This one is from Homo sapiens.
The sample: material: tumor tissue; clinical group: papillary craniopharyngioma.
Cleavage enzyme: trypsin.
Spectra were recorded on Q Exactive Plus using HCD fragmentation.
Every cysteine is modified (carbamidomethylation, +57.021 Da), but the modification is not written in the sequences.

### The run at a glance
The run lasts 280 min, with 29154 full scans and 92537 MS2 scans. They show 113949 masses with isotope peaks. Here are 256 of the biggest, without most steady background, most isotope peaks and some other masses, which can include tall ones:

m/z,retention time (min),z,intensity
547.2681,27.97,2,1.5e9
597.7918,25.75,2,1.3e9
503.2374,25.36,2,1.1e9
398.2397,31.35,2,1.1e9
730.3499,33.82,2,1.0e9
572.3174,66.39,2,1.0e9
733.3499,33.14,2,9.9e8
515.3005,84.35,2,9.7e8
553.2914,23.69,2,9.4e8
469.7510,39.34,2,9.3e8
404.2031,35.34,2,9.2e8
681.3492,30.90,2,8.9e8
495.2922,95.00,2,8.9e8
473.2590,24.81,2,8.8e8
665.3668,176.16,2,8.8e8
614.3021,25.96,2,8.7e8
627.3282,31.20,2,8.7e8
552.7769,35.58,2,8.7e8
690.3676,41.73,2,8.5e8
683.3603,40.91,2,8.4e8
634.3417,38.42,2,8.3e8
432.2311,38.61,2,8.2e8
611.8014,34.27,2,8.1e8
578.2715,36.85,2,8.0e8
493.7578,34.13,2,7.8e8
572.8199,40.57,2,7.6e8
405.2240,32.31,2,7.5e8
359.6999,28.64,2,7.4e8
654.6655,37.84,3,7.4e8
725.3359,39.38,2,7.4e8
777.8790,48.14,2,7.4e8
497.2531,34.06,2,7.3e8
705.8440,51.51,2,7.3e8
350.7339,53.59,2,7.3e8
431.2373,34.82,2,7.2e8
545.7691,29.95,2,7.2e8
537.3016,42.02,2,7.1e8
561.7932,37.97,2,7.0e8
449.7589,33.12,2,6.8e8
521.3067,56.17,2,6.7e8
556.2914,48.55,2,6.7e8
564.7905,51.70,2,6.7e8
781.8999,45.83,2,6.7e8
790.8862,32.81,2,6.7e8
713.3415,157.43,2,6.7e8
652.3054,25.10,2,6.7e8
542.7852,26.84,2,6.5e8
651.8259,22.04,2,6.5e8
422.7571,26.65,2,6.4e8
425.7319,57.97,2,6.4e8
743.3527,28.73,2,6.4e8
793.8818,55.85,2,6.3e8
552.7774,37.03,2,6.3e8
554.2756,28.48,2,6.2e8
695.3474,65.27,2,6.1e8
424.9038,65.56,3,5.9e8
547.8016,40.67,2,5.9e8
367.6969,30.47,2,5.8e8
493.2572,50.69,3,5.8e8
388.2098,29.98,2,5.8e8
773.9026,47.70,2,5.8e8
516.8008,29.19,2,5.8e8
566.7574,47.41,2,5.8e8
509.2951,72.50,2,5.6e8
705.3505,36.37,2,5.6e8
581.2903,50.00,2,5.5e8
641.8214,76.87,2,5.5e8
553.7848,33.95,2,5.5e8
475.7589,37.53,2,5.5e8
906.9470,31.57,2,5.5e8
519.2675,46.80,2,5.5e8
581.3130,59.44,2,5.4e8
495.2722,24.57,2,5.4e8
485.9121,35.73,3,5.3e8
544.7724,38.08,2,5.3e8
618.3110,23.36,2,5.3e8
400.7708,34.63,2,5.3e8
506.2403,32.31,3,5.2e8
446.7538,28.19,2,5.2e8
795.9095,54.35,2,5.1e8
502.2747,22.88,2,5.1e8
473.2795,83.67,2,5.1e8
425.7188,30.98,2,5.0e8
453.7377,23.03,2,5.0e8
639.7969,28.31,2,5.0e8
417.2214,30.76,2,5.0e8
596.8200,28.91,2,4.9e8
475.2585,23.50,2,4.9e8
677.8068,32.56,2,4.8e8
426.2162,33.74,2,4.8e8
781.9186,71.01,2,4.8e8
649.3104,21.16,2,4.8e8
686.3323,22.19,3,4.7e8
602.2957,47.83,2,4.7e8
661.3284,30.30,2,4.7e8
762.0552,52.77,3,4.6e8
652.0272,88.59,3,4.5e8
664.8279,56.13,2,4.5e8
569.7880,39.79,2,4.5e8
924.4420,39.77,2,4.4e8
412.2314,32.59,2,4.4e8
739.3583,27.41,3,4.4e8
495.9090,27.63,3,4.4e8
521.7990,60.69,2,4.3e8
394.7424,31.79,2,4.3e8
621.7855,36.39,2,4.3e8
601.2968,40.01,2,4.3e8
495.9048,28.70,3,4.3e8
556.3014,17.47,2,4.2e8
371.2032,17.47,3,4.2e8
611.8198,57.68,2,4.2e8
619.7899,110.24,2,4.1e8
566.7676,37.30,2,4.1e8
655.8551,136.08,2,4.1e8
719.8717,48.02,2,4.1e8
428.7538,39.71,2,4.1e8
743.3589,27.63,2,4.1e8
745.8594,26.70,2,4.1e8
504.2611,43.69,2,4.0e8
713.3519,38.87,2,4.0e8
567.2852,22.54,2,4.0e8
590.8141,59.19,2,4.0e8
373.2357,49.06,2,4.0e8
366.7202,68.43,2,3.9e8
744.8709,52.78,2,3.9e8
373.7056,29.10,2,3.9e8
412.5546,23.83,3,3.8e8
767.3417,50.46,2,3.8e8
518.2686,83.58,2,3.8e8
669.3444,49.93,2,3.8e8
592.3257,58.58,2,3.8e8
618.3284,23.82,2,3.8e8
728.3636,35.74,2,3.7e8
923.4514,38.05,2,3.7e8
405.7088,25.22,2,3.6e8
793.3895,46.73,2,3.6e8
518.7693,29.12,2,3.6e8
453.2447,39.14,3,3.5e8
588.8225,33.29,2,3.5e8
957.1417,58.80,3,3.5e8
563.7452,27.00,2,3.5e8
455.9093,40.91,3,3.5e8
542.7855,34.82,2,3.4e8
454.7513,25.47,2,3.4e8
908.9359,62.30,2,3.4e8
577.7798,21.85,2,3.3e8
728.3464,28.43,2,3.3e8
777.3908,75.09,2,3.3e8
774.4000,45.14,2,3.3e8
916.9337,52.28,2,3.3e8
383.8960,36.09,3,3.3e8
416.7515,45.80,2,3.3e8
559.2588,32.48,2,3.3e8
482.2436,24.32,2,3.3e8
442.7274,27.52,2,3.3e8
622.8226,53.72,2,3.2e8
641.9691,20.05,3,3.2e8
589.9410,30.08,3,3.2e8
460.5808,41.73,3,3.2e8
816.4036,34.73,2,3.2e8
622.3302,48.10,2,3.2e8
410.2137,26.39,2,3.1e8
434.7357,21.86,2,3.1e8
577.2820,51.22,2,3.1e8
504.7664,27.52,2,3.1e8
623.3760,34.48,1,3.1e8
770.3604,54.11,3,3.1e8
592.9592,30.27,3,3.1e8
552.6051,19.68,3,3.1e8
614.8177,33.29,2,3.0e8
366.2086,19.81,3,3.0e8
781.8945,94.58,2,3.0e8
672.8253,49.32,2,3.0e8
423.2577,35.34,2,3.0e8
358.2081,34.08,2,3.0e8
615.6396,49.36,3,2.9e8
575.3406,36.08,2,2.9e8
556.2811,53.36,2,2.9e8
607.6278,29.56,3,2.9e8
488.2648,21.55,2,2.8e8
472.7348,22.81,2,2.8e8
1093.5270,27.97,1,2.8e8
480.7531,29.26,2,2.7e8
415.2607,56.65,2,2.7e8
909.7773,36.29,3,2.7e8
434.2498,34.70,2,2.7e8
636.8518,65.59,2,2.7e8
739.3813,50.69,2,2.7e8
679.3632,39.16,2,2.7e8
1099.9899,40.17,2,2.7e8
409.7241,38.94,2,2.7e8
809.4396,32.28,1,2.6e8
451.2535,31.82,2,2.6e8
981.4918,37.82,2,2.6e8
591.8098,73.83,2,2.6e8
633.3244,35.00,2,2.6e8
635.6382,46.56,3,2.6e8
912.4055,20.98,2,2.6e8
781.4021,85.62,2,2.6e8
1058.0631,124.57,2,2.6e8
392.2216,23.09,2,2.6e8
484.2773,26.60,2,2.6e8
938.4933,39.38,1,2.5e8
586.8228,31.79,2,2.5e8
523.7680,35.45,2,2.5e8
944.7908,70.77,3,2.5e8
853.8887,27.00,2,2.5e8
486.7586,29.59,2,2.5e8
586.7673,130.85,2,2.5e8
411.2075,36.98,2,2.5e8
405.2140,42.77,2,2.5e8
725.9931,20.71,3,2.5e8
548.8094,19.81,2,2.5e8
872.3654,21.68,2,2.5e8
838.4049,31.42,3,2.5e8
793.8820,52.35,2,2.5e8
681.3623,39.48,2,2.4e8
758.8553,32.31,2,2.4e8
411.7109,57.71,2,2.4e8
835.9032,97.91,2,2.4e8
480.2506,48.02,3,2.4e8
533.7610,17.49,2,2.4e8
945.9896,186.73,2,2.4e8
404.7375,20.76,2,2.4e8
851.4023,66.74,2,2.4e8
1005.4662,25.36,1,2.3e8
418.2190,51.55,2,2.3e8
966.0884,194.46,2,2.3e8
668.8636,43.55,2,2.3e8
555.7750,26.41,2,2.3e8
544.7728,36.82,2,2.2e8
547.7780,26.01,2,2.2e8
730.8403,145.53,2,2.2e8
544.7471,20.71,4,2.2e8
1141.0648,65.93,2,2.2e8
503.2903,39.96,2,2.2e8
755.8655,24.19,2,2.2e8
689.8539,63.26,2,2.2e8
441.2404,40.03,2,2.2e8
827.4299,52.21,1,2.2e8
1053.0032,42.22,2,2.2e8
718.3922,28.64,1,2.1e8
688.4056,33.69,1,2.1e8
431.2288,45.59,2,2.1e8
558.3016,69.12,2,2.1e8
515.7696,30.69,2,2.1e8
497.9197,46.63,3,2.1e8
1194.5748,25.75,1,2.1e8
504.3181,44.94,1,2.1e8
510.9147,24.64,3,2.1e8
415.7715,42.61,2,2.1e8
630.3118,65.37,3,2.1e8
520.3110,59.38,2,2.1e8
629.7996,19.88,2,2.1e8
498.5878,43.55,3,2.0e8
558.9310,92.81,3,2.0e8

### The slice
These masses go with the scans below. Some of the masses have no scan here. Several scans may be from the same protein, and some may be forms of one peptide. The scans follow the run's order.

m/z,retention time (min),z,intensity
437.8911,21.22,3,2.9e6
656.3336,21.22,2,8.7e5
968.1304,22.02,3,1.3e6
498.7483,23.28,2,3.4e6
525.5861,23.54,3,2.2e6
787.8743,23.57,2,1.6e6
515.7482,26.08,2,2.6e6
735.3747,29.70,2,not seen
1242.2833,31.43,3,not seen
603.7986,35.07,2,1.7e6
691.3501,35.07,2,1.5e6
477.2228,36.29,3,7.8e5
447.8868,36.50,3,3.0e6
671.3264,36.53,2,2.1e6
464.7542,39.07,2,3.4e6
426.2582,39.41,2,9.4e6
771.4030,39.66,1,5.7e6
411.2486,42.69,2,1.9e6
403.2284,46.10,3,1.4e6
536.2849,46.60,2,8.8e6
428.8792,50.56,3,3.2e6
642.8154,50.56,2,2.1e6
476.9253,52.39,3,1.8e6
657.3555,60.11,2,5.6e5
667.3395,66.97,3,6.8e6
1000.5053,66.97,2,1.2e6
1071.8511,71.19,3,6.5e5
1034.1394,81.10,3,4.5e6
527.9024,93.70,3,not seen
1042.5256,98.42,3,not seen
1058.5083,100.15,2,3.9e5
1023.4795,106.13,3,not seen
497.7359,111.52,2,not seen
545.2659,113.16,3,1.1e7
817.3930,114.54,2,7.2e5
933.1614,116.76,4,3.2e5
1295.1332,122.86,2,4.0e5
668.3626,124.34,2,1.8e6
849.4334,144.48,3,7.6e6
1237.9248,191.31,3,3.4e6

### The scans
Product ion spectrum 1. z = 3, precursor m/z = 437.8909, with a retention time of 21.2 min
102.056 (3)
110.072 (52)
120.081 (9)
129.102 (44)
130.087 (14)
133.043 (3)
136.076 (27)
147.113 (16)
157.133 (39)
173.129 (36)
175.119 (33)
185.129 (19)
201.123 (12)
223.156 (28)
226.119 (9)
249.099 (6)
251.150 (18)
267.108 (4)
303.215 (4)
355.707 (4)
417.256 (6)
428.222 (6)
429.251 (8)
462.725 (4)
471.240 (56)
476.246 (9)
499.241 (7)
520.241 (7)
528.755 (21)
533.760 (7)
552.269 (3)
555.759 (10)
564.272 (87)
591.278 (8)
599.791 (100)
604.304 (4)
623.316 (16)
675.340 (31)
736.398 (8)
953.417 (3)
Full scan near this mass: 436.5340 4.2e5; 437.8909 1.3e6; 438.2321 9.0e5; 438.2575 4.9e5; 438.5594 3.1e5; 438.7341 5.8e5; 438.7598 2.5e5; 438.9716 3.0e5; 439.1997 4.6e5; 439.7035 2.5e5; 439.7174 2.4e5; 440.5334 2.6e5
Peptide candidates:
- LAADCAHELRR (0.99)
Labelled peaks: imm. E = 102.056, imm. H = 110.072, imm. C(cam) = 133.043, a2 = 157.133, y1 = 175.119, b2 = 185.129, int(HE-H2O) = 249.099, int(HE) = 267.108, y5 2+ = 355.707, y7-NH3 2+ = 462.725, y7 2+ = 471.240, y8-NH3 2+ = 520.241, y8 2+ = 528.755, y9-NH3 2+ = 555.759, y9 2+ = 564.272, y10-NH3 2+ = 591.278, y10 2+ = 599.791

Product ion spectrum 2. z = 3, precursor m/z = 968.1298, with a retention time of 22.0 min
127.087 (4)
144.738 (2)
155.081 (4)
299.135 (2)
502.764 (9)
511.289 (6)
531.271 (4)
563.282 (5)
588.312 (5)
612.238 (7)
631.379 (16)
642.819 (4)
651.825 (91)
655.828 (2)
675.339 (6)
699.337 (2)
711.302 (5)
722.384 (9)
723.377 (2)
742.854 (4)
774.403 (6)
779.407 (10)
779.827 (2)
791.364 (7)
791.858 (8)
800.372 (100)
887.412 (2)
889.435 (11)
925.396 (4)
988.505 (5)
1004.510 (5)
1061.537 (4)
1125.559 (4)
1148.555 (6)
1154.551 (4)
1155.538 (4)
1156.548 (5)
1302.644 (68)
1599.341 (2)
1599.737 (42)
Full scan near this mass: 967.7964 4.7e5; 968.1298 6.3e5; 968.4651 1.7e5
Peptide candidates: no reliable match

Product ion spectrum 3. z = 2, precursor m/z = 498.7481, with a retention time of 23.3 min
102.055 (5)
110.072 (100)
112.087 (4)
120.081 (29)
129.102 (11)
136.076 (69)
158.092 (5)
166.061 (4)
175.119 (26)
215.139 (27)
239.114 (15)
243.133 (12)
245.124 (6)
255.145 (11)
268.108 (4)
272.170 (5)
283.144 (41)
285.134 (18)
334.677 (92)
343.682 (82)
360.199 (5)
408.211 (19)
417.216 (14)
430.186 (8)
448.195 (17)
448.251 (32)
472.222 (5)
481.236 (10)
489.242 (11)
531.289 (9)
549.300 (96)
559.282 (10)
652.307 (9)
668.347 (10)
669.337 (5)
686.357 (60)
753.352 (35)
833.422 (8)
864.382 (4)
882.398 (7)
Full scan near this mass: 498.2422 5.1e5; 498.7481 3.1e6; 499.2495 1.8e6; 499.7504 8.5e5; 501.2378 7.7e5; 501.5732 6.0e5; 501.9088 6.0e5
Peptide candidates:
- YFHTSVSR (0.99)
Labelled peaks: imm. H = 110.072, imm. R-NH3 = 112.087, imm. F = 120.081, imm. Y = 136.076, y1-NH3 = 158.092, y1 = 175.119, int(HT) = 239.114, y2-NH3 = 245.124, a2 = 283.144, int(FH) = 285.134, y6-H2O 2+ = 334.677, y6 2+ = 343.682, y7-H2O 2+ = 408.211, y7 2+ = 417.216, b3-H2O = 430.186, b3 = 448.195, y4 = 448.251, y5-H2O = 531.289, y5 = 549.300, y6-H2O = 668.347, y6-NH3 = 669.337, y6 = 686.357, y7 = 833.422

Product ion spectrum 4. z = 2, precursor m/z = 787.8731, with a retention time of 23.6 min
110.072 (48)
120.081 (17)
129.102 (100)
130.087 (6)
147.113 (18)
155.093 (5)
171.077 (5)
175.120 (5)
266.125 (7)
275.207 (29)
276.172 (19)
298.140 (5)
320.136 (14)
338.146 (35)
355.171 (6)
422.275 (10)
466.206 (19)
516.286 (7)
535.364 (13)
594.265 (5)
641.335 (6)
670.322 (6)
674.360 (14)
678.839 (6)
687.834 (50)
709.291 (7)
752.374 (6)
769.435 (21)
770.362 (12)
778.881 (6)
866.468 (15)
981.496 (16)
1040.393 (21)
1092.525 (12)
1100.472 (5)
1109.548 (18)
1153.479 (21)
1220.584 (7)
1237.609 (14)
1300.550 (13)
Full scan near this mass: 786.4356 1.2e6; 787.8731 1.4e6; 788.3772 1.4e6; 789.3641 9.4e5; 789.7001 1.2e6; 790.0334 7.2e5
Peptide candidates:
- AEHQQDSEDLFKK (0.99)
Labelled peaks: imm. H = 110.072, imm. F = 120.081, y1-H2O = 129.102, y1-NH3 = 130.087, y1 = 147.113, int(HQ) = 266.125, y2 = 275.207, int(FK) = 276.172, b3-H2O = 320.136, b3 = 338.146, y3 = 422.275, b4 = 466.206, y4 = 535.364, b5 = 594.265, y11-H2O 2+ = 678.839, y11 2+ = 687.834, b6 = 709.291, p-H2O 2+ = 778.881, y7 = 866.468, y8 = 981.496, b9 = 1040.393, y9-NH3 = 1092.525, y9 = 1109.548, b10 = 1153.479, y10-NH3 = 1220.584, y10 = 1237.609, b11 = 1300.550

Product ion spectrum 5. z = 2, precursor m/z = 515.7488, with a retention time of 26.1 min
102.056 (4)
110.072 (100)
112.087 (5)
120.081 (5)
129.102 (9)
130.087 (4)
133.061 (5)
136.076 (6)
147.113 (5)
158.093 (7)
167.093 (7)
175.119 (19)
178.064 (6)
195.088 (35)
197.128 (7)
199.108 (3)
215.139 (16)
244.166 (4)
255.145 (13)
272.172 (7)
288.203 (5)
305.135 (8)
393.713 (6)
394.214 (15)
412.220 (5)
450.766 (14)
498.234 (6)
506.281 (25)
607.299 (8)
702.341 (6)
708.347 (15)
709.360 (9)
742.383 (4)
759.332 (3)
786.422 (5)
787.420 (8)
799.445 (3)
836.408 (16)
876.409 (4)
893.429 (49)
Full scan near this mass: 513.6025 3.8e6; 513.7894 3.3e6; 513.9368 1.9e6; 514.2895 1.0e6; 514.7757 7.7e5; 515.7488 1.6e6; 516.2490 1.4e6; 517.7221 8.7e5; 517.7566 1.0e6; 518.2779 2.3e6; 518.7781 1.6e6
Peptide candidates:
- HGQTGMFPR (0.99)
Labelled peaks: imm. H = 110.072, imm. R-NH3 = 112.087, imm. F = 120.081, y1-NH3 = 158.093, a2 = 167.093, y1 = 175.119, b2 = 195.088, y2-NH3 = 255.145, y2 = 272.172, b3-H2O = 305.135, y5 = 607.299, y6 = 708.347, y7 = 836.408, y8-NH3 = 876.409, y8 = 893.429

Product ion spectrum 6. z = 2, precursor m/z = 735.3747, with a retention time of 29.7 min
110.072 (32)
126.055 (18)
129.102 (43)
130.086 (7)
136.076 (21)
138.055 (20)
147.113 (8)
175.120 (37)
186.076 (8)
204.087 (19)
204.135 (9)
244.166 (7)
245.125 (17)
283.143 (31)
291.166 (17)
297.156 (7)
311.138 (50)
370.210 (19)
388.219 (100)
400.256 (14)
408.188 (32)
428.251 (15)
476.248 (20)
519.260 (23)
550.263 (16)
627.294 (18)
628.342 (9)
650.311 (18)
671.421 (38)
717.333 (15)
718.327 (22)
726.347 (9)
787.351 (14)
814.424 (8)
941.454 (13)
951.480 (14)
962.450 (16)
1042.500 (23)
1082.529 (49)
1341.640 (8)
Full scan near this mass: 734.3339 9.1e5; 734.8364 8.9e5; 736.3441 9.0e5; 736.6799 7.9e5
Peptide candidates:
- KGEITGEVHMPSGK (0.99)
Labelled peaks: imm. H = 110.072, y1-H2O = 129.102, y1-NH3 = 130.086, y1 = 147.113, y2 = 204.135, y3 = 291.166, b3-H2O = 297.156, y4-H2O = 370.210, y4 = 388.219, a4 = 400.256, b4 = 428.251, b9 2+ = 476.248, y5 = 519.260, b8 = 814.424, y9 = 941.454, b9 = 951.480, y10 = 1042.500, b10 = 1082.529, y13 = 1341.640

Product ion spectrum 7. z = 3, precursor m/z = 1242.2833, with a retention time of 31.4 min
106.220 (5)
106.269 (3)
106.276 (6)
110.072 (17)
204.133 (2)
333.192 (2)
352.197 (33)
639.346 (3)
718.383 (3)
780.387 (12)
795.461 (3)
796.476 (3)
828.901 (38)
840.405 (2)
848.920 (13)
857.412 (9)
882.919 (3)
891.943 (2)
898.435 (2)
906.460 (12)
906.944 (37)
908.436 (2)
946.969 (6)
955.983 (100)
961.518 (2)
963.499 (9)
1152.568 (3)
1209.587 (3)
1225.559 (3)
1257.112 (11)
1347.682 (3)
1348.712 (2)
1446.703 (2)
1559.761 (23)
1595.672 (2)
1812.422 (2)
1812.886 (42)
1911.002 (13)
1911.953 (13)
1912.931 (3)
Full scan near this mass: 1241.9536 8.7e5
Peptide candidates: no peptide assigned

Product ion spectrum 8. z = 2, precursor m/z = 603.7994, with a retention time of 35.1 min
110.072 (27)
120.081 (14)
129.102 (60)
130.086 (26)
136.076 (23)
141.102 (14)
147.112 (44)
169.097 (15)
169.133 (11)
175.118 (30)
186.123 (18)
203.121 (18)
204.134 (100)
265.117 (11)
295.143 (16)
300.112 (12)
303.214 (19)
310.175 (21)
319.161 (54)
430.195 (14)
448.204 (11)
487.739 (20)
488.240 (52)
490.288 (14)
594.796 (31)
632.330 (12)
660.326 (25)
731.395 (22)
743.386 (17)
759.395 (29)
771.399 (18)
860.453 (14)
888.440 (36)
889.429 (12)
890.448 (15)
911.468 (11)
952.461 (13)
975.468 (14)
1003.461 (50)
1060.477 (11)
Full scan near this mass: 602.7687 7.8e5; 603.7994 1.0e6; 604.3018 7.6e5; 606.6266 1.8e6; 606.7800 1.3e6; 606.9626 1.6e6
Peptide candidates:
- CRFPVVEN(+0.98)GK (0.99)
Labelled peaks: imm. F = 120.081, y1-H2O = 129.102, y1-NH3 = 130.086, y1 = 147.112, y2-H2O = 186.123, y2 = 204.134, b2-NH3 = 300.112, y3 = 319.161, y4-H2O = 430.195, y4 = 448.204, p-H2O 2+ = 594.796, a5 = 632.330, b5 = 660.326, a6 = 731.395, y7 = 743.386, b6 = 759.395, b7 = 888.440, y8 = 890.448, a8 = 975.468, b8 = 1003.461, b9 = 1060.477

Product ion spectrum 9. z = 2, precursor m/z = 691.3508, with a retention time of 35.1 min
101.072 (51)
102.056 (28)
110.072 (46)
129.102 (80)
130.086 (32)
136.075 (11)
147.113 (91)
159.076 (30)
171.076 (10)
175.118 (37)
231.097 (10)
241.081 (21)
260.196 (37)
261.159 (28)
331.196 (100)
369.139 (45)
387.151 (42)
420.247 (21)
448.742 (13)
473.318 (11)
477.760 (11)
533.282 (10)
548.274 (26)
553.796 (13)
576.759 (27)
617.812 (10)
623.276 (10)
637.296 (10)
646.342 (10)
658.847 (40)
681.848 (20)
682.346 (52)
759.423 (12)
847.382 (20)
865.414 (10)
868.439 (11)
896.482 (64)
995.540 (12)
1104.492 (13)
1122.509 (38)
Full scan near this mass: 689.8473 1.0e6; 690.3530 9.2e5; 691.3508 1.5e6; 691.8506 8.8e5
Peptide candidates:
- EEQVHLEQEIK (0.99)
Labelled peaks: imm. Q = 101.072, a1 = 102.056, imm. H = 110.072, y1-H2O = 129.102, y1-NH3 = 130.086, y1 = 147.113, a2 = 231.097, b2-H2O = 241.081, y2 = 260.196, b3-H2O = 369.139, b3 = 387.151, y7 2+ = 448.742, y9-NH3 2+ = 553.796, b5 = 623.276, y5 = 646.342, p-H2O 2+ = 682.346, y6 = 759.423, b7-H2O = 847.382, b7 = 865.414, y7 = 896.482, y8 = 995.540, b9-H2O = 1104.492, b9 = 1122.509

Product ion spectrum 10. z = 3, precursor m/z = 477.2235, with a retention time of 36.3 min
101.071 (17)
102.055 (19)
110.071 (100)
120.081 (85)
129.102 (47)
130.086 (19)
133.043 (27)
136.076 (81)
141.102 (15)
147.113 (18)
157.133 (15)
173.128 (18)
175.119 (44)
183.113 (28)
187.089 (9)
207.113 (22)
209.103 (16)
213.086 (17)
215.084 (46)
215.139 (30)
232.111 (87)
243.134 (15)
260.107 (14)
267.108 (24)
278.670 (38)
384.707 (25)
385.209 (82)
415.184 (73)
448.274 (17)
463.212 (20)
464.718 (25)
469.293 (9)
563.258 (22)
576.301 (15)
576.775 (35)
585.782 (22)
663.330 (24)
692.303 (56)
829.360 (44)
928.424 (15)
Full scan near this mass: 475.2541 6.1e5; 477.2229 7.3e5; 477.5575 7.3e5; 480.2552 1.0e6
Peptide candidates:
- CVELVHEEMQR (0.99)
Labelled peaks: imm. Q = 101.071, imm. E = 102.055, imm. H = 110.071, a1 = 133.043, y1 = 175.119, int(EL-CO) = 215.139, a2 = 232.111, int(EL) = 243.134, b2 = 260.107, int(HE) = 267.108, y6 2+ = 415.184, y7 2+ = 464.718, y4 = 563.258, y9-H2O 2+ = 576.775, y9 2+ = 585.782, y5 = 692.303, y6 = 829.360, y7 = 928.424

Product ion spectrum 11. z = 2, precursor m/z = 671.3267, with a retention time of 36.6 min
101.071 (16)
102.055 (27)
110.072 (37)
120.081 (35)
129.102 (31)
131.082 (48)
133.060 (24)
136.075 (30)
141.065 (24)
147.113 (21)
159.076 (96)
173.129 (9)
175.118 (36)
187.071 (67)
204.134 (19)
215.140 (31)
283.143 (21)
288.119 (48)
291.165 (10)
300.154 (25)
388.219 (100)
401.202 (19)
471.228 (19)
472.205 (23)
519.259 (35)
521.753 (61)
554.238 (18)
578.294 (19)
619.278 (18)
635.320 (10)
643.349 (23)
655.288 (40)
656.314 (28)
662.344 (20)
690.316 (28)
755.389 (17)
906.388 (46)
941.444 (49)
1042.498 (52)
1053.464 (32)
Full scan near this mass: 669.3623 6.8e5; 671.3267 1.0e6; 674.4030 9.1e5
Compared with scan 6, this peptide measures about 128.10 Da lighter. Recurring here: scan 6's y1, y2, y3, y4, y5, y9 and y10. Shifted by that mass: scan 6's b4 to 300.154 (b3 here).
Peptide candidates:
- GEITGEVHMPSGK (0.99)
Labelled peaks: imm. E = 102.055, imm. H = 110.072, y1-H2O = 129.102, y1 = 147.113, a2 = 159.076, b2 = 187.071, y2 = 204.134, int(IT) = 215.140, int(TGE) = 288.119, y3 = 291.165, b3 = 300.154, y4 = 388.219, b4 = 401.202, y9 2+ = 471.228, y5 = 519.259, y10 2+ = 521.753, y11 2+ = 578.294, y6 = 656.314, y7 = 755.389, y9 = 941.444, y10 = 1042.498

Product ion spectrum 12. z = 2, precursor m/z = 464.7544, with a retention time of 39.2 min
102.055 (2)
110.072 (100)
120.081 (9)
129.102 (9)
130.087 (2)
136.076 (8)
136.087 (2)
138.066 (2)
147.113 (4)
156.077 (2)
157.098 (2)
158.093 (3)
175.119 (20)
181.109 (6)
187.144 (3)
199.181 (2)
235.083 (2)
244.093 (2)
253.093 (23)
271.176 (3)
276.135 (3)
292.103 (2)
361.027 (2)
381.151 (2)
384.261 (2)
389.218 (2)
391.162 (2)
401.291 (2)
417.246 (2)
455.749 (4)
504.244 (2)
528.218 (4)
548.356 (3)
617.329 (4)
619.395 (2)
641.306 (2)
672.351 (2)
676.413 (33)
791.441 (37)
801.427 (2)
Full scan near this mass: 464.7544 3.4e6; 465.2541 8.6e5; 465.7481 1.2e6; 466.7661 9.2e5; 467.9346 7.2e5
Peptide candidates:
- HDGAFLIR (0.99)
Labelled peaks: imm. H = 110.072, imm. F = 120.081, y1-NH3 = 158.093, y1 = 175.119, b2-H2O = 235.083, int(DGA) = 244.093, b2 = 253.093, y2-NH3 = 271.176, int(GAF) = 276.135, b3-H2O = 292.103, b4 = 381.151, y3-NH3 = 384.261, int(GAFL) = 389.218, int(DGAF) = 391.162, y3 = 401.291, p-H2O 2+ = 455.749, b5 = 528.218, y4 = 548.356, y5 = 619.395, b6 = 641.306, y6 = 676.413, y7 = 791.441

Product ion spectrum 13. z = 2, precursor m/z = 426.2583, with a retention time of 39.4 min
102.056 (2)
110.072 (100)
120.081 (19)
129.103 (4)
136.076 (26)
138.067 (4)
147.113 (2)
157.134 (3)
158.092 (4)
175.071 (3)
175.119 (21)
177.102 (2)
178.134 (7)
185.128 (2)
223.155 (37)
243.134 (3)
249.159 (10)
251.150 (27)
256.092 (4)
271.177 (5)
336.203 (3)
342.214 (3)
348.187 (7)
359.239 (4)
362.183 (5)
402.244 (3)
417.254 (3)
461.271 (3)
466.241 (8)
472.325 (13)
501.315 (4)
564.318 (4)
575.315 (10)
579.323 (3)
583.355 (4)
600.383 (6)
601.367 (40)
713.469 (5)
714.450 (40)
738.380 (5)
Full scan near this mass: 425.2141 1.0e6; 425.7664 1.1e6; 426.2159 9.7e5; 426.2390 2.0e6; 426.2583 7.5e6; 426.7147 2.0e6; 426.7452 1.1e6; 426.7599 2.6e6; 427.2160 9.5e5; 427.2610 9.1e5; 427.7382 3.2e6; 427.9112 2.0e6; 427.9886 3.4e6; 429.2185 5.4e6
Peptide candidates:
- HLELLAR (0.98)
Labelled peaks: imm. E = 102.056, imm. H = 110.072, int(LA-CO) = 157.134, y1-NH3 = 158.092, y1 = 175.119, int(LA) = 185.128, a2 = 223.155, int(LE) = 243.134, b2 = 251.150, y3-NH3 = 342.214, y3 = 359.239, b3-H2O = 362.183, p-H2O 2+ = 417.254, y4 = 472.325, y5-H2O = 583.355, y5 = 601.367, y6 = 714.450

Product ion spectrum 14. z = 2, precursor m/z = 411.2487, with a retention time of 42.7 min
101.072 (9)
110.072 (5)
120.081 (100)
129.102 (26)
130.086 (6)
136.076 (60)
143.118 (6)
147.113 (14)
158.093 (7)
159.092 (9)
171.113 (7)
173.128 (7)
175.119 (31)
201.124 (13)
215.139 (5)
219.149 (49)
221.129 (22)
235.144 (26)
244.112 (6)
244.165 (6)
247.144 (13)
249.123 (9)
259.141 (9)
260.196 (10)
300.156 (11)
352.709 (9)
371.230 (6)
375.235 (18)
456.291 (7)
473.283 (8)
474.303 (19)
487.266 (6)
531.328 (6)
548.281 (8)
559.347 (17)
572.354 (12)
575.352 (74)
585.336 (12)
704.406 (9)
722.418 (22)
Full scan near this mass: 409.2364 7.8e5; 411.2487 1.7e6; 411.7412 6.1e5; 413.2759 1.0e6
Peptide candidates:
- VFTVVTR (0.99)
Labelled peaks: imm. F = 120.081, y1-NH3 = 158.093, int(TV-CO) = 173.128, y1 = 175.119, int(TV) = 201.124, a2 = 219.149, int(FT-CO) = 221.129, b2 = 247.144, int(FT) = 249.123, y2-NH3 = 259.141, y6-H2O 2+ = 352.709, y3 = 375.235, y4-H2O = 456.291, y4 = 474.303, y5 = 575.352, y6-H2O = 704.406, y6 = 722.418

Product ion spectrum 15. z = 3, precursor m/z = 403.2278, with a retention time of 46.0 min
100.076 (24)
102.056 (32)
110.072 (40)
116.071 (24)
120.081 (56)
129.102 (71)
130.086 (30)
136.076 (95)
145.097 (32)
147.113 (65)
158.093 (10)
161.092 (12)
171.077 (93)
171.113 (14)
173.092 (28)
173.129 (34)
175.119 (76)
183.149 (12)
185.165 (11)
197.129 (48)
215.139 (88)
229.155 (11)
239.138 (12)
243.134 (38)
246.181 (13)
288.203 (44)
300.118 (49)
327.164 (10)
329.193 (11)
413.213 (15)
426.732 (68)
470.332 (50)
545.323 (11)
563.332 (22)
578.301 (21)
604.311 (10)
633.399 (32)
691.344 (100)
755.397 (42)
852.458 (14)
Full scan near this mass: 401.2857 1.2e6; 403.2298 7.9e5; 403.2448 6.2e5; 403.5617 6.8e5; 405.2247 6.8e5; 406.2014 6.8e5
Peptide candidates:
- IELPTQLHEK (0.99)
Labelled peaks: imm. E = 102.056, imm. H = 110.072, y1-H2O = 129.102, y1-NH3 = 130.086, y1 = 147.113, a2 = 215.139, b2 = 243.134, int(PTQ) = 327.164, y3 = 413.213, y7 2+ = 426.732, y6 = 755.397, y7 = 852.458

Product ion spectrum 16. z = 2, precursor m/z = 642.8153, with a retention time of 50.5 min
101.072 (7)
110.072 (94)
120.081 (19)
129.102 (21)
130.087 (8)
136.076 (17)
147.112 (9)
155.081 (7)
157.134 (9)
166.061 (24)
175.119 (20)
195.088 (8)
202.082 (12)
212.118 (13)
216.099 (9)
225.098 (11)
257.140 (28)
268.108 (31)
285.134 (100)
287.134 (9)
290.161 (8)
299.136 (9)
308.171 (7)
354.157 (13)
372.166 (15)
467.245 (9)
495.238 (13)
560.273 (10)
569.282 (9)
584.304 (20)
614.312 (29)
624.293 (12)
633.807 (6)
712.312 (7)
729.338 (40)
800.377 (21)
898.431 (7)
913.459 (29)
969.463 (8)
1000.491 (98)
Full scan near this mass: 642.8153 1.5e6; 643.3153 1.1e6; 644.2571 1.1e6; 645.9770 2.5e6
Peptide candidates:
- FHSLAPMYYR (0.99)
Labelled peaks: imm. H = 110.072, imm. F = 120.081, imm. Y = 136.076, y1 = 175.119, int(HS) = 225.098, a2 = 257.140, b2 = 285.134, b3-H2O = 354.157, b3 = 372.166, b4-H2O = 467.245, y9-H2O 2+ = 560.273, y9 2+ = 569.282, p-H2O 2+ = 633.807, y5-NH3 = 712.312, y5 = 729.338, y6 = 800.377, y7 = 913.459, y8 = 1000.491

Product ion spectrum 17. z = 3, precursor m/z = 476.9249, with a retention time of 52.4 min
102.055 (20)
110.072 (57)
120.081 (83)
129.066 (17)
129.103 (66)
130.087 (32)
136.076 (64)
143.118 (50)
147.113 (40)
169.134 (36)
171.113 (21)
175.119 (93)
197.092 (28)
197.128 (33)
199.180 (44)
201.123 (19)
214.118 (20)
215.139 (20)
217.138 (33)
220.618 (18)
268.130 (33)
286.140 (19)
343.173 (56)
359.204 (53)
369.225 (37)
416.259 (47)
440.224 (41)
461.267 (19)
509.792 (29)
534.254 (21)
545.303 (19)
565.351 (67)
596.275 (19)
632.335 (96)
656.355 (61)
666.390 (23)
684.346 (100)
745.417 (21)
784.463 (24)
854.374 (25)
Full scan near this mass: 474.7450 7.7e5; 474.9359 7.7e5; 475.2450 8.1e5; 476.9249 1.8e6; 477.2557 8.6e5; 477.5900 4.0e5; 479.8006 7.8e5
Peptide candidates:
- REGPPFISEAAVR (0.99)
Labelled peaks: imm. E = 102.055, imm. F = 120.081, y1 = 175.119, b4 2+ = 220.618, b3 = 343.173, y4 = 416.259, b4 = 440.224, b10-NH3 2+ = 534.254, y5 = 545.303, y6 = 632.335, b6 = 684.346, y7 = 745.417

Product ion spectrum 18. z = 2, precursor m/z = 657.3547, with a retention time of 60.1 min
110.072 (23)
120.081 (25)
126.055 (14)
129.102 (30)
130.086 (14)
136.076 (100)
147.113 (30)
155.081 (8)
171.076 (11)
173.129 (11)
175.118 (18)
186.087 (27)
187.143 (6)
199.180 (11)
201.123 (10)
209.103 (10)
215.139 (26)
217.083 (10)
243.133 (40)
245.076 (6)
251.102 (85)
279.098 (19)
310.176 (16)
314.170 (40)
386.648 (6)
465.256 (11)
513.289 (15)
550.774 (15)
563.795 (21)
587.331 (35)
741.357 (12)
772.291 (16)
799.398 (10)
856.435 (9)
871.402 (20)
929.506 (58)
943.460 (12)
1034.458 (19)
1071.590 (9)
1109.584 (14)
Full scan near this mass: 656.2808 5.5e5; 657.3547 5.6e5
Peptide candidates:
- LEAAPSEAALVSR (0.90)
Labelled peaks: y1 = 175.118, a2 = 215.139, b2 = 243.133, b3 = 314.170, y9 2+ = 465.256, y9 = 929.506, y11 = 1071.590

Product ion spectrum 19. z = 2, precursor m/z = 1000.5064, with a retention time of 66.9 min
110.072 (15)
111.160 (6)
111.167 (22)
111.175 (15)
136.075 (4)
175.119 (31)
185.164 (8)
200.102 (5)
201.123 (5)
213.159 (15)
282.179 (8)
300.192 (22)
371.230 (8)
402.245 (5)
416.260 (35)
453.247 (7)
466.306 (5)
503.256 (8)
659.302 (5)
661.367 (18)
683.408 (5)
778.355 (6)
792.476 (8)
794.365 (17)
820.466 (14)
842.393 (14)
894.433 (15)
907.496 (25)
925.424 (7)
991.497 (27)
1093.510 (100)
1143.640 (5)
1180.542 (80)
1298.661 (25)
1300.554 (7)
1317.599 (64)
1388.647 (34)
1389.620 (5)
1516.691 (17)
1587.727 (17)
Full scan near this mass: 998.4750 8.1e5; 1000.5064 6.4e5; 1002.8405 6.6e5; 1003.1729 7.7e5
Peptide candidates:
- VLSIAQAHSPAFSCEQVR (0.99)
Labelled peaks: imm. H = 110.072, y1 = 175.119, a2 = 185.164, int(AQ) = 200.102, int(LS) = 201.123, b2 = 213.159, b3-H2O = 282.179, b3 = 300.192, y3 = 402.245, b5-H2O = 466.306, y11 2+ = 659.302, b7 = 683.408, y6 = 778.355, a8 = 792.476, y14 2+ = 794.365, b8 = 820.466, y15-NH3 2+ = 842.393, y16 2+ = 894.433, b9 = 907.496, y7 = 925.424, p-H2O 2+ = 991.497, y9 = 1093.510, y10 = 1180.542, y11 = 1317.599, y12 = 1388.647, y13 = 1516.691, y14 = 1587.727

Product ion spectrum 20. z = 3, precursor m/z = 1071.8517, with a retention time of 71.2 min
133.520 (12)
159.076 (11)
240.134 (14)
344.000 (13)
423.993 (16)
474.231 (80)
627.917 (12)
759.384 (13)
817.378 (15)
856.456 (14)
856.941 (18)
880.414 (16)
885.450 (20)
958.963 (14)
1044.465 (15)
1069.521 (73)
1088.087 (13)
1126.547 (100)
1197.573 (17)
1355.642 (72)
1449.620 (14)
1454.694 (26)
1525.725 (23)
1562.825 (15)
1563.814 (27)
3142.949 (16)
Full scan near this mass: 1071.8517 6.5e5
Peptide candidates:
- GPSGPP(+15.99)GPDGNKGEP(+15.99)GVVGAVGTAGPSGPSGLP(+15.99)GER (0.30)
Labelled peaks: int(GT) = 159.076, y4 = 474.231, b20 2+ = 880.414, y9 = 885.450, y11 = 1069.521, y12 = 1126.547, y13 = 1197.573, y15 = 1355.642, y16 = 1454.694

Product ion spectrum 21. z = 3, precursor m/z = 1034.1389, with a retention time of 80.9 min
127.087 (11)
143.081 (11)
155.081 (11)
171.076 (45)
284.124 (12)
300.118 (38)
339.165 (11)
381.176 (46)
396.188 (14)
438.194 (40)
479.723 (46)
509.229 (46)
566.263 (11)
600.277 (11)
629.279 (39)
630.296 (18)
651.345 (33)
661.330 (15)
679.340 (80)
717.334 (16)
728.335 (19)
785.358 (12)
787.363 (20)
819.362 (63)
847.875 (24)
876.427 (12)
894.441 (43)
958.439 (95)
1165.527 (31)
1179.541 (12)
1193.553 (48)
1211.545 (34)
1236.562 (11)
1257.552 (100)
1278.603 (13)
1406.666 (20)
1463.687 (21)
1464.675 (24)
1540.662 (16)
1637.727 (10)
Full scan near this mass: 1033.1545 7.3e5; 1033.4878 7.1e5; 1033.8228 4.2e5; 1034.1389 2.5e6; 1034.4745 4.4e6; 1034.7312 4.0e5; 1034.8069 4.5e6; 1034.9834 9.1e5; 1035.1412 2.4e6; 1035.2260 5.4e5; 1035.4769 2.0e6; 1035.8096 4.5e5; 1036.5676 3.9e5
Peptide candidates:
- GLP(+15.99)GPP(+15.99)GAP(+15.99)GPQGFQGPPGEP(+15.99)GEP(+15.99)GASGP(+15.99)MGPR (0.30)
Labelled peaks: int(GP-CO) = 127.087, int(P(+15.99)G-CO) = 143.081, int(GP) = 155.081, int(P(+15.99)G) = 171.076, int(PGE) = 284.124, int(GEP(+15.99)) = 300.118, int(PP(+15.99)GA) = 339.165, int(P(+15.99)GPP(+15.99)) = 381.176, int(P(+15.99)GPQ) = 396.188, int(P(+15.99)GPP(+15.99)G) = 438.194, y10 2+ = 479.723, int(P(+15.99)GPQGF) = 600.277, y13 2+ = 629.279, y6 = 630.296, a8 = 651.345, b8-H2O = 661.330, b8 = 679.340, y7 = 717.334, y17 2+ = 819.362, y18 2+ = 847.875, y10 = 958.439, y25 2+ = 1211.545, y13 = 1257.552, b14 = 1278.603, b15 = 1406.666, b16 = 1463.687, y16 = 1540.662, y17 = 1637.727

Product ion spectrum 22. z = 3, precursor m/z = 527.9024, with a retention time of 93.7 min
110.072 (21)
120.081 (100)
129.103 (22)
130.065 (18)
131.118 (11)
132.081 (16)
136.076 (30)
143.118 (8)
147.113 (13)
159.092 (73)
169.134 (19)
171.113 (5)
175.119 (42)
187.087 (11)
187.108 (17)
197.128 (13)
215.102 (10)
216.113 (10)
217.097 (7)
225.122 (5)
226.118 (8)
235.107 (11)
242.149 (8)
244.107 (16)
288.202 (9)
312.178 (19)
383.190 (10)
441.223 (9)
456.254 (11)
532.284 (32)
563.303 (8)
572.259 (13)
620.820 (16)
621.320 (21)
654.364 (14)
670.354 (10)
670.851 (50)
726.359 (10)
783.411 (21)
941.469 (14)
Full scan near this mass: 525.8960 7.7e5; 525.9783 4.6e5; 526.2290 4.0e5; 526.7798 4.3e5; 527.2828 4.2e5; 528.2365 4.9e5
Peptide candidates:
- FDGWYNNLMEHR (0.90)
Labelled peaks: imm. H = 110.072, imm. F = 120.081, imm. Y = 136.076, imm. W = 159.092, y1 = 175.119, int(GW-CO) = 216.113, a2 = 235.107, int(GW) = 244.107, y2 = 312.178, y3 = 441.223, y4 = 572.259

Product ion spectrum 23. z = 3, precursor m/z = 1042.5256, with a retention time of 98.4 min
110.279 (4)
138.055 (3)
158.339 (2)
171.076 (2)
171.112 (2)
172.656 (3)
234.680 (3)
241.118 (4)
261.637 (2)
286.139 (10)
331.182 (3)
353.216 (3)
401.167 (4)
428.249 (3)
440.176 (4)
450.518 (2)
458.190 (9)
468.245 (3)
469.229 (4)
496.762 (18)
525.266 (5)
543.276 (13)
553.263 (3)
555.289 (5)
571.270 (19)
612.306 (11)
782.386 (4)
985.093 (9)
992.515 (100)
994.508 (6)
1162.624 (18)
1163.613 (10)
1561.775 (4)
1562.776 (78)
Peptide candidates: no confident match

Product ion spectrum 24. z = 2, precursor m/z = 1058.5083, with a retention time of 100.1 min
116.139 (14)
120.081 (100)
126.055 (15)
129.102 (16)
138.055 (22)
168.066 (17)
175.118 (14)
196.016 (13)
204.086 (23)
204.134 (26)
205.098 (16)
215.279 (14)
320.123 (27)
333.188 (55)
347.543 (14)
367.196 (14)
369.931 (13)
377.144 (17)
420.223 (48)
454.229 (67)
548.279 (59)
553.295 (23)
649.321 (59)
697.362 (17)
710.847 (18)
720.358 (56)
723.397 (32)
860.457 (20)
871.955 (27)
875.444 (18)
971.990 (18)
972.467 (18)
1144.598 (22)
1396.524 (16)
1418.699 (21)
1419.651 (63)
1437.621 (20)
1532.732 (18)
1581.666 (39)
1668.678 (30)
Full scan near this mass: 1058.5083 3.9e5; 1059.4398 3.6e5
Peptide candidates:
- GDSGGPLLCN(+0.98)NVAHGIVSYGK (0.95)
Labelled peaks: y1-H2O = 129.102, y2 = 204.134, y3 = 367.196, y4 = 454.229, y5 = 553.295, b8 = 697.362, y7 = 723.397, y8 = 860.457, y16 2+ = 871.955, y19 2+ = 972.467, y11 = 1144.598, y13 = 1419.651, y14 = 1532.732

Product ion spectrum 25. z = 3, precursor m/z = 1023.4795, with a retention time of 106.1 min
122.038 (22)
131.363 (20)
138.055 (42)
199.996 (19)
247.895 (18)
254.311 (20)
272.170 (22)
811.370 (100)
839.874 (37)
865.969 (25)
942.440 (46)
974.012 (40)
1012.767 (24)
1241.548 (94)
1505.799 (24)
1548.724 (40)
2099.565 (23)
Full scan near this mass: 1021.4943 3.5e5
Peptide candidates:
- GLP(+15.99)GPPGAP(+15.99)GPQGFQGPPGEP(+15.99)GEPGASGPM(+15.99)GPR (0.10)
- GLP(+15.99)GP(+15.99)PGAPGPQGFQGPPGEP(+15.99)GEP(+15.99)GASGPMGPR (0.10)
- GLP(+15.99)GPP(+15.99)GAPGPQGFQGPPGEP(+15.99)GEPGASGPM(+15.99)GPR (0.10)
Localization is not certain.
Labelled peaks (top candidate): y2 = 272.170, y17 2+ = 811.370, y18 2+ = 839.874, y10 = 942.440, y13 = 1241.548

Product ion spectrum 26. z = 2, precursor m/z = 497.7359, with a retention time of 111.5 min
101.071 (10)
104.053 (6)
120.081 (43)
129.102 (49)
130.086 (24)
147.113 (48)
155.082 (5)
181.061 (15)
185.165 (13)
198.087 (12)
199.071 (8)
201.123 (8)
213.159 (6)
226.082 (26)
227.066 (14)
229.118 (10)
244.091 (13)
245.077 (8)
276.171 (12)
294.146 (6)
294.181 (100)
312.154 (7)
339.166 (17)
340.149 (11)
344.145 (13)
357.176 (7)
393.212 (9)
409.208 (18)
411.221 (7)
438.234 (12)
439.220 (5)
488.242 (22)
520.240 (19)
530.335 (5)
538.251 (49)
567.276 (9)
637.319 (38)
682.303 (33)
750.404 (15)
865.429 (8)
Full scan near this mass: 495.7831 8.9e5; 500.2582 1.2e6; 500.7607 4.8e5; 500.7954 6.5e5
Peptide candidates:
- EDLVEDFK (0.90)
Labelled peaks: imm. F = 120.081, y1-H2O = 129.102, y1-NH3 = 130.086, y1 = 147.113, int(LV-CO) = 185.165, int(DL-CO) = 201.123, int(LV) = 213.159, b2-H2O = 227.066, int(DL) = 229.118, b2 = 245.077, y2-H2O = 276.171, y2 = 294.181, b3-H2O = 340.149, int(VED) = 344.145, y3 = 409.208, b4-H2O = 439.220, y4-H2O = 520.240, y4 = 538.251, y5 = 637.319, y6 = 750.404, y7 = 865.429

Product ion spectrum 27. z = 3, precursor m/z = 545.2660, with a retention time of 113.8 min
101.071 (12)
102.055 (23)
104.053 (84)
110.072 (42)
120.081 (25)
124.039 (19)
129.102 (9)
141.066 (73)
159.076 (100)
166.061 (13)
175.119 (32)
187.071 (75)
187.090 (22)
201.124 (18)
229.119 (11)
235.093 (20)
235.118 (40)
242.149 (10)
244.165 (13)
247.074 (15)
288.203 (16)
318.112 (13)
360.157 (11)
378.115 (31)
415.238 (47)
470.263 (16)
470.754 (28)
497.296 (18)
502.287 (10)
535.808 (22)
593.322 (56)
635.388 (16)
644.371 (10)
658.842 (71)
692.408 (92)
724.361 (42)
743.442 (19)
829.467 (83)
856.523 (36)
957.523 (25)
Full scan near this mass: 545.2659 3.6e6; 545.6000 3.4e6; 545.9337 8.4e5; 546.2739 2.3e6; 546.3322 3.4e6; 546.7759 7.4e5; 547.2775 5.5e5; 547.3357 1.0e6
Peptide candidates:
- GEMMDLQHGSLFLR (0.99)
Labelled peaks: imm. Q = 101.071, imm. E = 102.055, imm. M = 104.053, imm. H = 110.072, imm. F = 120.081, a2 = 159.076, y1 = 175.119, b2 = 187.071, int(SL) = 201.124, int(DL) = 229.119, int(LQ) = 242.149, int(MD) = 247.074, y2 = 288.203, b3 = 318.112, int(MDL) = 360.157, int(MMD) = 378.115, y7 2+ = 415.238, y8-H2O 2+ = 470.263, y8-NH3 2+ = 470.754, y9 2+ = 535.808, y10 2+ = 593.322, y5 = 635.388, y11 2+ = 658.842, y6 = 692.408, y12 2+ = 724.361, y7 = 829.467, y8 = 957.523

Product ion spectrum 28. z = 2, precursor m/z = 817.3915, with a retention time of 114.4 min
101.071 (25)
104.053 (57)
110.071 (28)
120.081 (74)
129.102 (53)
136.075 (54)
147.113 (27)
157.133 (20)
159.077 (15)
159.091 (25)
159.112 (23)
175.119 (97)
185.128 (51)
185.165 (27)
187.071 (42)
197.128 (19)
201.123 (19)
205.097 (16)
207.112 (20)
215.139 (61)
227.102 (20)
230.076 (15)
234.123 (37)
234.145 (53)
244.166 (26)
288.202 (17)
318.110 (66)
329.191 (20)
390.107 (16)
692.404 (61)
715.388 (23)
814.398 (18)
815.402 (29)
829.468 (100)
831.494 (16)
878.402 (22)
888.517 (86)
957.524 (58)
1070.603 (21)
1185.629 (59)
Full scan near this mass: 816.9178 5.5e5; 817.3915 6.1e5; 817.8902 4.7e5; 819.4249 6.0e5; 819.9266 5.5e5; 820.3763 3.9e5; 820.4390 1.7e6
Same neutral mass as scan 27, at another charge. The peaks in common include scan 27's b2, b3, y1, y2, y6, y7 and y8.
Peptide candidates:
- GEMMDLQHGSLFLR (0.99)
Labelled peaks: imm. Q = 101.071, imm. M = 104.053, imm. H = 110.071, imm. F = 120.081, a2 = 159.077, y1 = 175.119, b2 = 187.071, int(SL) = 201.123, y2 = 288.202, b3 = 318.110, y6 = 692.404, y7 = 829.468, y8 = 957.524, y9 = 1070.603, y10 = 1185.629

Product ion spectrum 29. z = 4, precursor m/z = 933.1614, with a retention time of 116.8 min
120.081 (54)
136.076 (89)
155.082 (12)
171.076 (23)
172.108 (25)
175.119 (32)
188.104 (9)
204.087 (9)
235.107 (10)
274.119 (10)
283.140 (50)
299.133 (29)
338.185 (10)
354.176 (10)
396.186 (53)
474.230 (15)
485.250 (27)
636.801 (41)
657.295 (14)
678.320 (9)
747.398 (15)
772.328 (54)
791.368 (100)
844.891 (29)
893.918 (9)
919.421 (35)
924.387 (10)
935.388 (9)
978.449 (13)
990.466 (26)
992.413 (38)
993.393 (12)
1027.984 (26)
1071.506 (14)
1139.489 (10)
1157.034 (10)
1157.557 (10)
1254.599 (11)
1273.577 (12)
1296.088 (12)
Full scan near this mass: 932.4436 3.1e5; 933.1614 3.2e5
Peptide candidates: unassigned

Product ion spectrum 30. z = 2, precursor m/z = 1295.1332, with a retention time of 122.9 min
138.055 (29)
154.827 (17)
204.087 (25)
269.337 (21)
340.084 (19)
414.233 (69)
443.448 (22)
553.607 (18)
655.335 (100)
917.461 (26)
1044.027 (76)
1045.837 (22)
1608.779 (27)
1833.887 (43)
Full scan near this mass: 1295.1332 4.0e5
Peptide candidates:
- GSDGSVGPVGPAGPIGSAGPP(+15.99)GFP(+15.99)GAP(+15.99)GPK (0.30)
Labelled peaks: y4 = 414.233, y7 = 655.335, y21 2+ = 917.461, y24 2+ = 1044.027, y18 = 1608.779, y21 = 1833.887

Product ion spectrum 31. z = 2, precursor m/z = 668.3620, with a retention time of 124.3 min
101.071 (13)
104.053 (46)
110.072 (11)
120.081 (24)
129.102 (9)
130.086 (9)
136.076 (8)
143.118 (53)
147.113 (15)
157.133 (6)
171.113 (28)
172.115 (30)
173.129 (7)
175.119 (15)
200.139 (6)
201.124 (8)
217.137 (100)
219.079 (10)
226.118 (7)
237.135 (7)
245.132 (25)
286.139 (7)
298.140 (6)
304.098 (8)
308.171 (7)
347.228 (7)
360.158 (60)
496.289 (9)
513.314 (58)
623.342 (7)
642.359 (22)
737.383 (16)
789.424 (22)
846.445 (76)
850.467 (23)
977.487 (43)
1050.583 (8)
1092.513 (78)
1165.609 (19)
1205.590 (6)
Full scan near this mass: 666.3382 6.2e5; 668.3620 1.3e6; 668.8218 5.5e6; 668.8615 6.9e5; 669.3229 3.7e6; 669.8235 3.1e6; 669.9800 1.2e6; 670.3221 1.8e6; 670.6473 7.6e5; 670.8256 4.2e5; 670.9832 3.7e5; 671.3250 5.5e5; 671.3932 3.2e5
Peptide candidates:
- AVDSLLNFETVK (0.99)
Labelled peaks: imm. F = 120.081, y1-H2O = 129.102, y1-NH3 = 130.086, a2 = 143.118, y1 = 147.113, b2 = 171.113, b3 = 286.139, y3 = 347.228, y5 = 623.342, y6 = 737.383, y7 = 850.467, y9 = 1050.583, y10 = 1165.609

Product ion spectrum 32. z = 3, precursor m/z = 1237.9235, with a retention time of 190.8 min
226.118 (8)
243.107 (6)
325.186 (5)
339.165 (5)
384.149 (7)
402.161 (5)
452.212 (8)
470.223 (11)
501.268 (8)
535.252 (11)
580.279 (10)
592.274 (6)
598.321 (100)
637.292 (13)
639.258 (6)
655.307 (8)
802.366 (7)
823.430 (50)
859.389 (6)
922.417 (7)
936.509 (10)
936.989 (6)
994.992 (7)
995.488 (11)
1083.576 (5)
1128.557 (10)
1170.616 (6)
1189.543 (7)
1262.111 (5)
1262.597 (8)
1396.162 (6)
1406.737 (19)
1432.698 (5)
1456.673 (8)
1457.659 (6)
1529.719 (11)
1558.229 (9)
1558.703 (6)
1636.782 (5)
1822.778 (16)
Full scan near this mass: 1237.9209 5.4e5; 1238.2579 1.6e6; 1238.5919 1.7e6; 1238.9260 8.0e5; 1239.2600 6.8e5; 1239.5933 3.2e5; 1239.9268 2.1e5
Peptide candidates:
- TGDAGPVGPP(+15.99)GPP(+15.99)GPP(+15.99)GPP(+15.99)GPPSAGFDFSFLPQPPQEK (0.35)
Labelled peaks: int(PQ) = 226.118, int(AGPV) = 325.186, int(GPPS) = 339.165, b5-H2O = 384.149, b5 = 402.161, int(PPQE) = 452.212, y4 = 501.268, int(PP(+15.99)GPP(+15.99)G) = 535.252, b7-H2O = 580.279, y5 = 598.321, b8-H2O = 637.292, b8 = 655.307, y7 = 823.430, b11 = 922.417, y8 = 936.509, y18 2+ = 994.992, y18 2+ isotope = 995.488, y9 = 1083.576, y21 2+ = 1128.557, y10 = 1170.616, b14 = 1189.543, y24 2+ = 1262.111, y12 = 1432.698, b17 = 1456.673, y14 = 1636.782

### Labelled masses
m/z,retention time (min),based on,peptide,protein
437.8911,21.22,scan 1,LAADCAHELRR,DHRS1
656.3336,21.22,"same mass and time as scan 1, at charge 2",LAADCAHELRR,DHRS1
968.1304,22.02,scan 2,unknown,-
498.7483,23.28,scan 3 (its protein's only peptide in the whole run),YFHTSVSR,HLA-E (rests on one peptide)
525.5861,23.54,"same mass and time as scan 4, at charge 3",AEHQQDSEDLFKK,SUN2
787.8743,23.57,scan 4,AEHQQDSEDLFKK,SUN2
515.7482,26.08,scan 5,HGQTGMFPR,GRB2
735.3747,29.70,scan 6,KGEITGEVHMPSGK,FLNB
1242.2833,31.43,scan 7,unknown,-
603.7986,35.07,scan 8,CRFPVVEN(+0.98)GK,CD46
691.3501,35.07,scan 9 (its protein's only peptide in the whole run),EEQVHLEQEIK,MSR1 (rests on one peptide)
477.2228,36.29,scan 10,CVELVHEEMQR,DNM1L
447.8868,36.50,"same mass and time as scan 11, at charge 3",GEITGEVHMPSGK,FLNB
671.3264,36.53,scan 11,GEITGEVHMPSGK,FLNB
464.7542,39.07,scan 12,HDGAFLIR,GRB2
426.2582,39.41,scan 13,HLELLAR,ABCA7
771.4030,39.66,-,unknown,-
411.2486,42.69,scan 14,VFTVVTR,FLNB
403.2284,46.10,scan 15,IELPTQLHEK,DOCK9 (or a close relative)
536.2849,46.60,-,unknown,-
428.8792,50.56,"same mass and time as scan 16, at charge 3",FHSLAPMYYR,RAB31
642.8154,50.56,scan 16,FHSLAPMYYR,RAB31
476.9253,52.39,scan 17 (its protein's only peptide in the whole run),REGPPFISEAAVR,EMC6 (rests on one peptide)
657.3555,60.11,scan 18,LEAAPSEAALVSR,ABCA7
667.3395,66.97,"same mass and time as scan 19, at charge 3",VLSIAQAHSPAFSCEQVR,CD14
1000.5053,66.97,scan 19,VLSIAQAHSPAFSCEQVR,CD14
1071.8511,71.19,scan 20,GPSGPP(+15.99)GPDGNKGEP(+15.99)GVVGAVGTAGPSGPSGLP(+15.99)GER (only a guess),"COL1A2, if the peptide is right"
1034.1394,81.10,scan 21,GLP(+15.99)GPP(+15.99)GAP(+15.99)GPQGFQGPPGEP(+15.99)GEP(+15.99)GASGP(+15.99)MGPR (only a guess),"COL1A1, if the peptide is right"
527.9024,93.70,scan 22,FDGWYNNLMEHR,DUOX1
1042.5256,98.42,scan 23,unknown,-
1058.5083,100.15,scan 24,GDSGGPLLCN(+0.98)NVAHGIVSYGK,CTSG
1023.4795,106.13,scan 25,GLP(+15.99)GPPGAP(+15.99)GPQGFQGPPGEP(+15.99)GEPGASGPM(+15.99)GPR (only a guess),"COL1A1, if the peptide is right"
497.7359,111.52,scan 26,EDLVEDFK,KRT3 (or a close relative)
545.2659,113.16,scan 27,GEMMDLQHGSLFLR,LDHA
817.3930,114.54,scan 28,GEMMDLQHGSLFLR,LDHA
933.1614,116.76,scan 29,unknown,-
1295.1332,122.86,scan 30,GSDGSVGPVGPAGPIGSAGPP(+15.99)GFP(+15.99)GAP(+15.99)GPK (only a guess),"COL1A2, if the peptide is right"
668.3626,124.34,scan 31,AVDSLLNFETVK,ABCB6
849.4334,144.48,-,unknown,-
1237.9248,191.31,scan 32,TGDAGPVGPP(+15.99)GPP(+15.99)GPP(+15.99)GPP(+15.99)GPPSAGFDFSFLPQPPQEK (only a guess),"COL1A1, if the peptide is right"

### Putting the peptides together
- Scans 5 and 12: 2 peptides of Growth factor receptor-bound protein 2 (GRB2, P62993). These scans cover residues 79-86 and 199-207 of its 217 residues.
- Scans 6, 11 and 14: 3 peptides of Filamin-B (FLNB, O75369). These scans cover residues 1348-1354 and 1757-1770 of its 2602 residues.
- Scans 13 and 18: 2 peptides of Phospholipid-transporting ATPase ABCA7 (ABCA7, Q8IZY2). These scans cover residues 412-424 and 1887-1893 of its 2146 residues.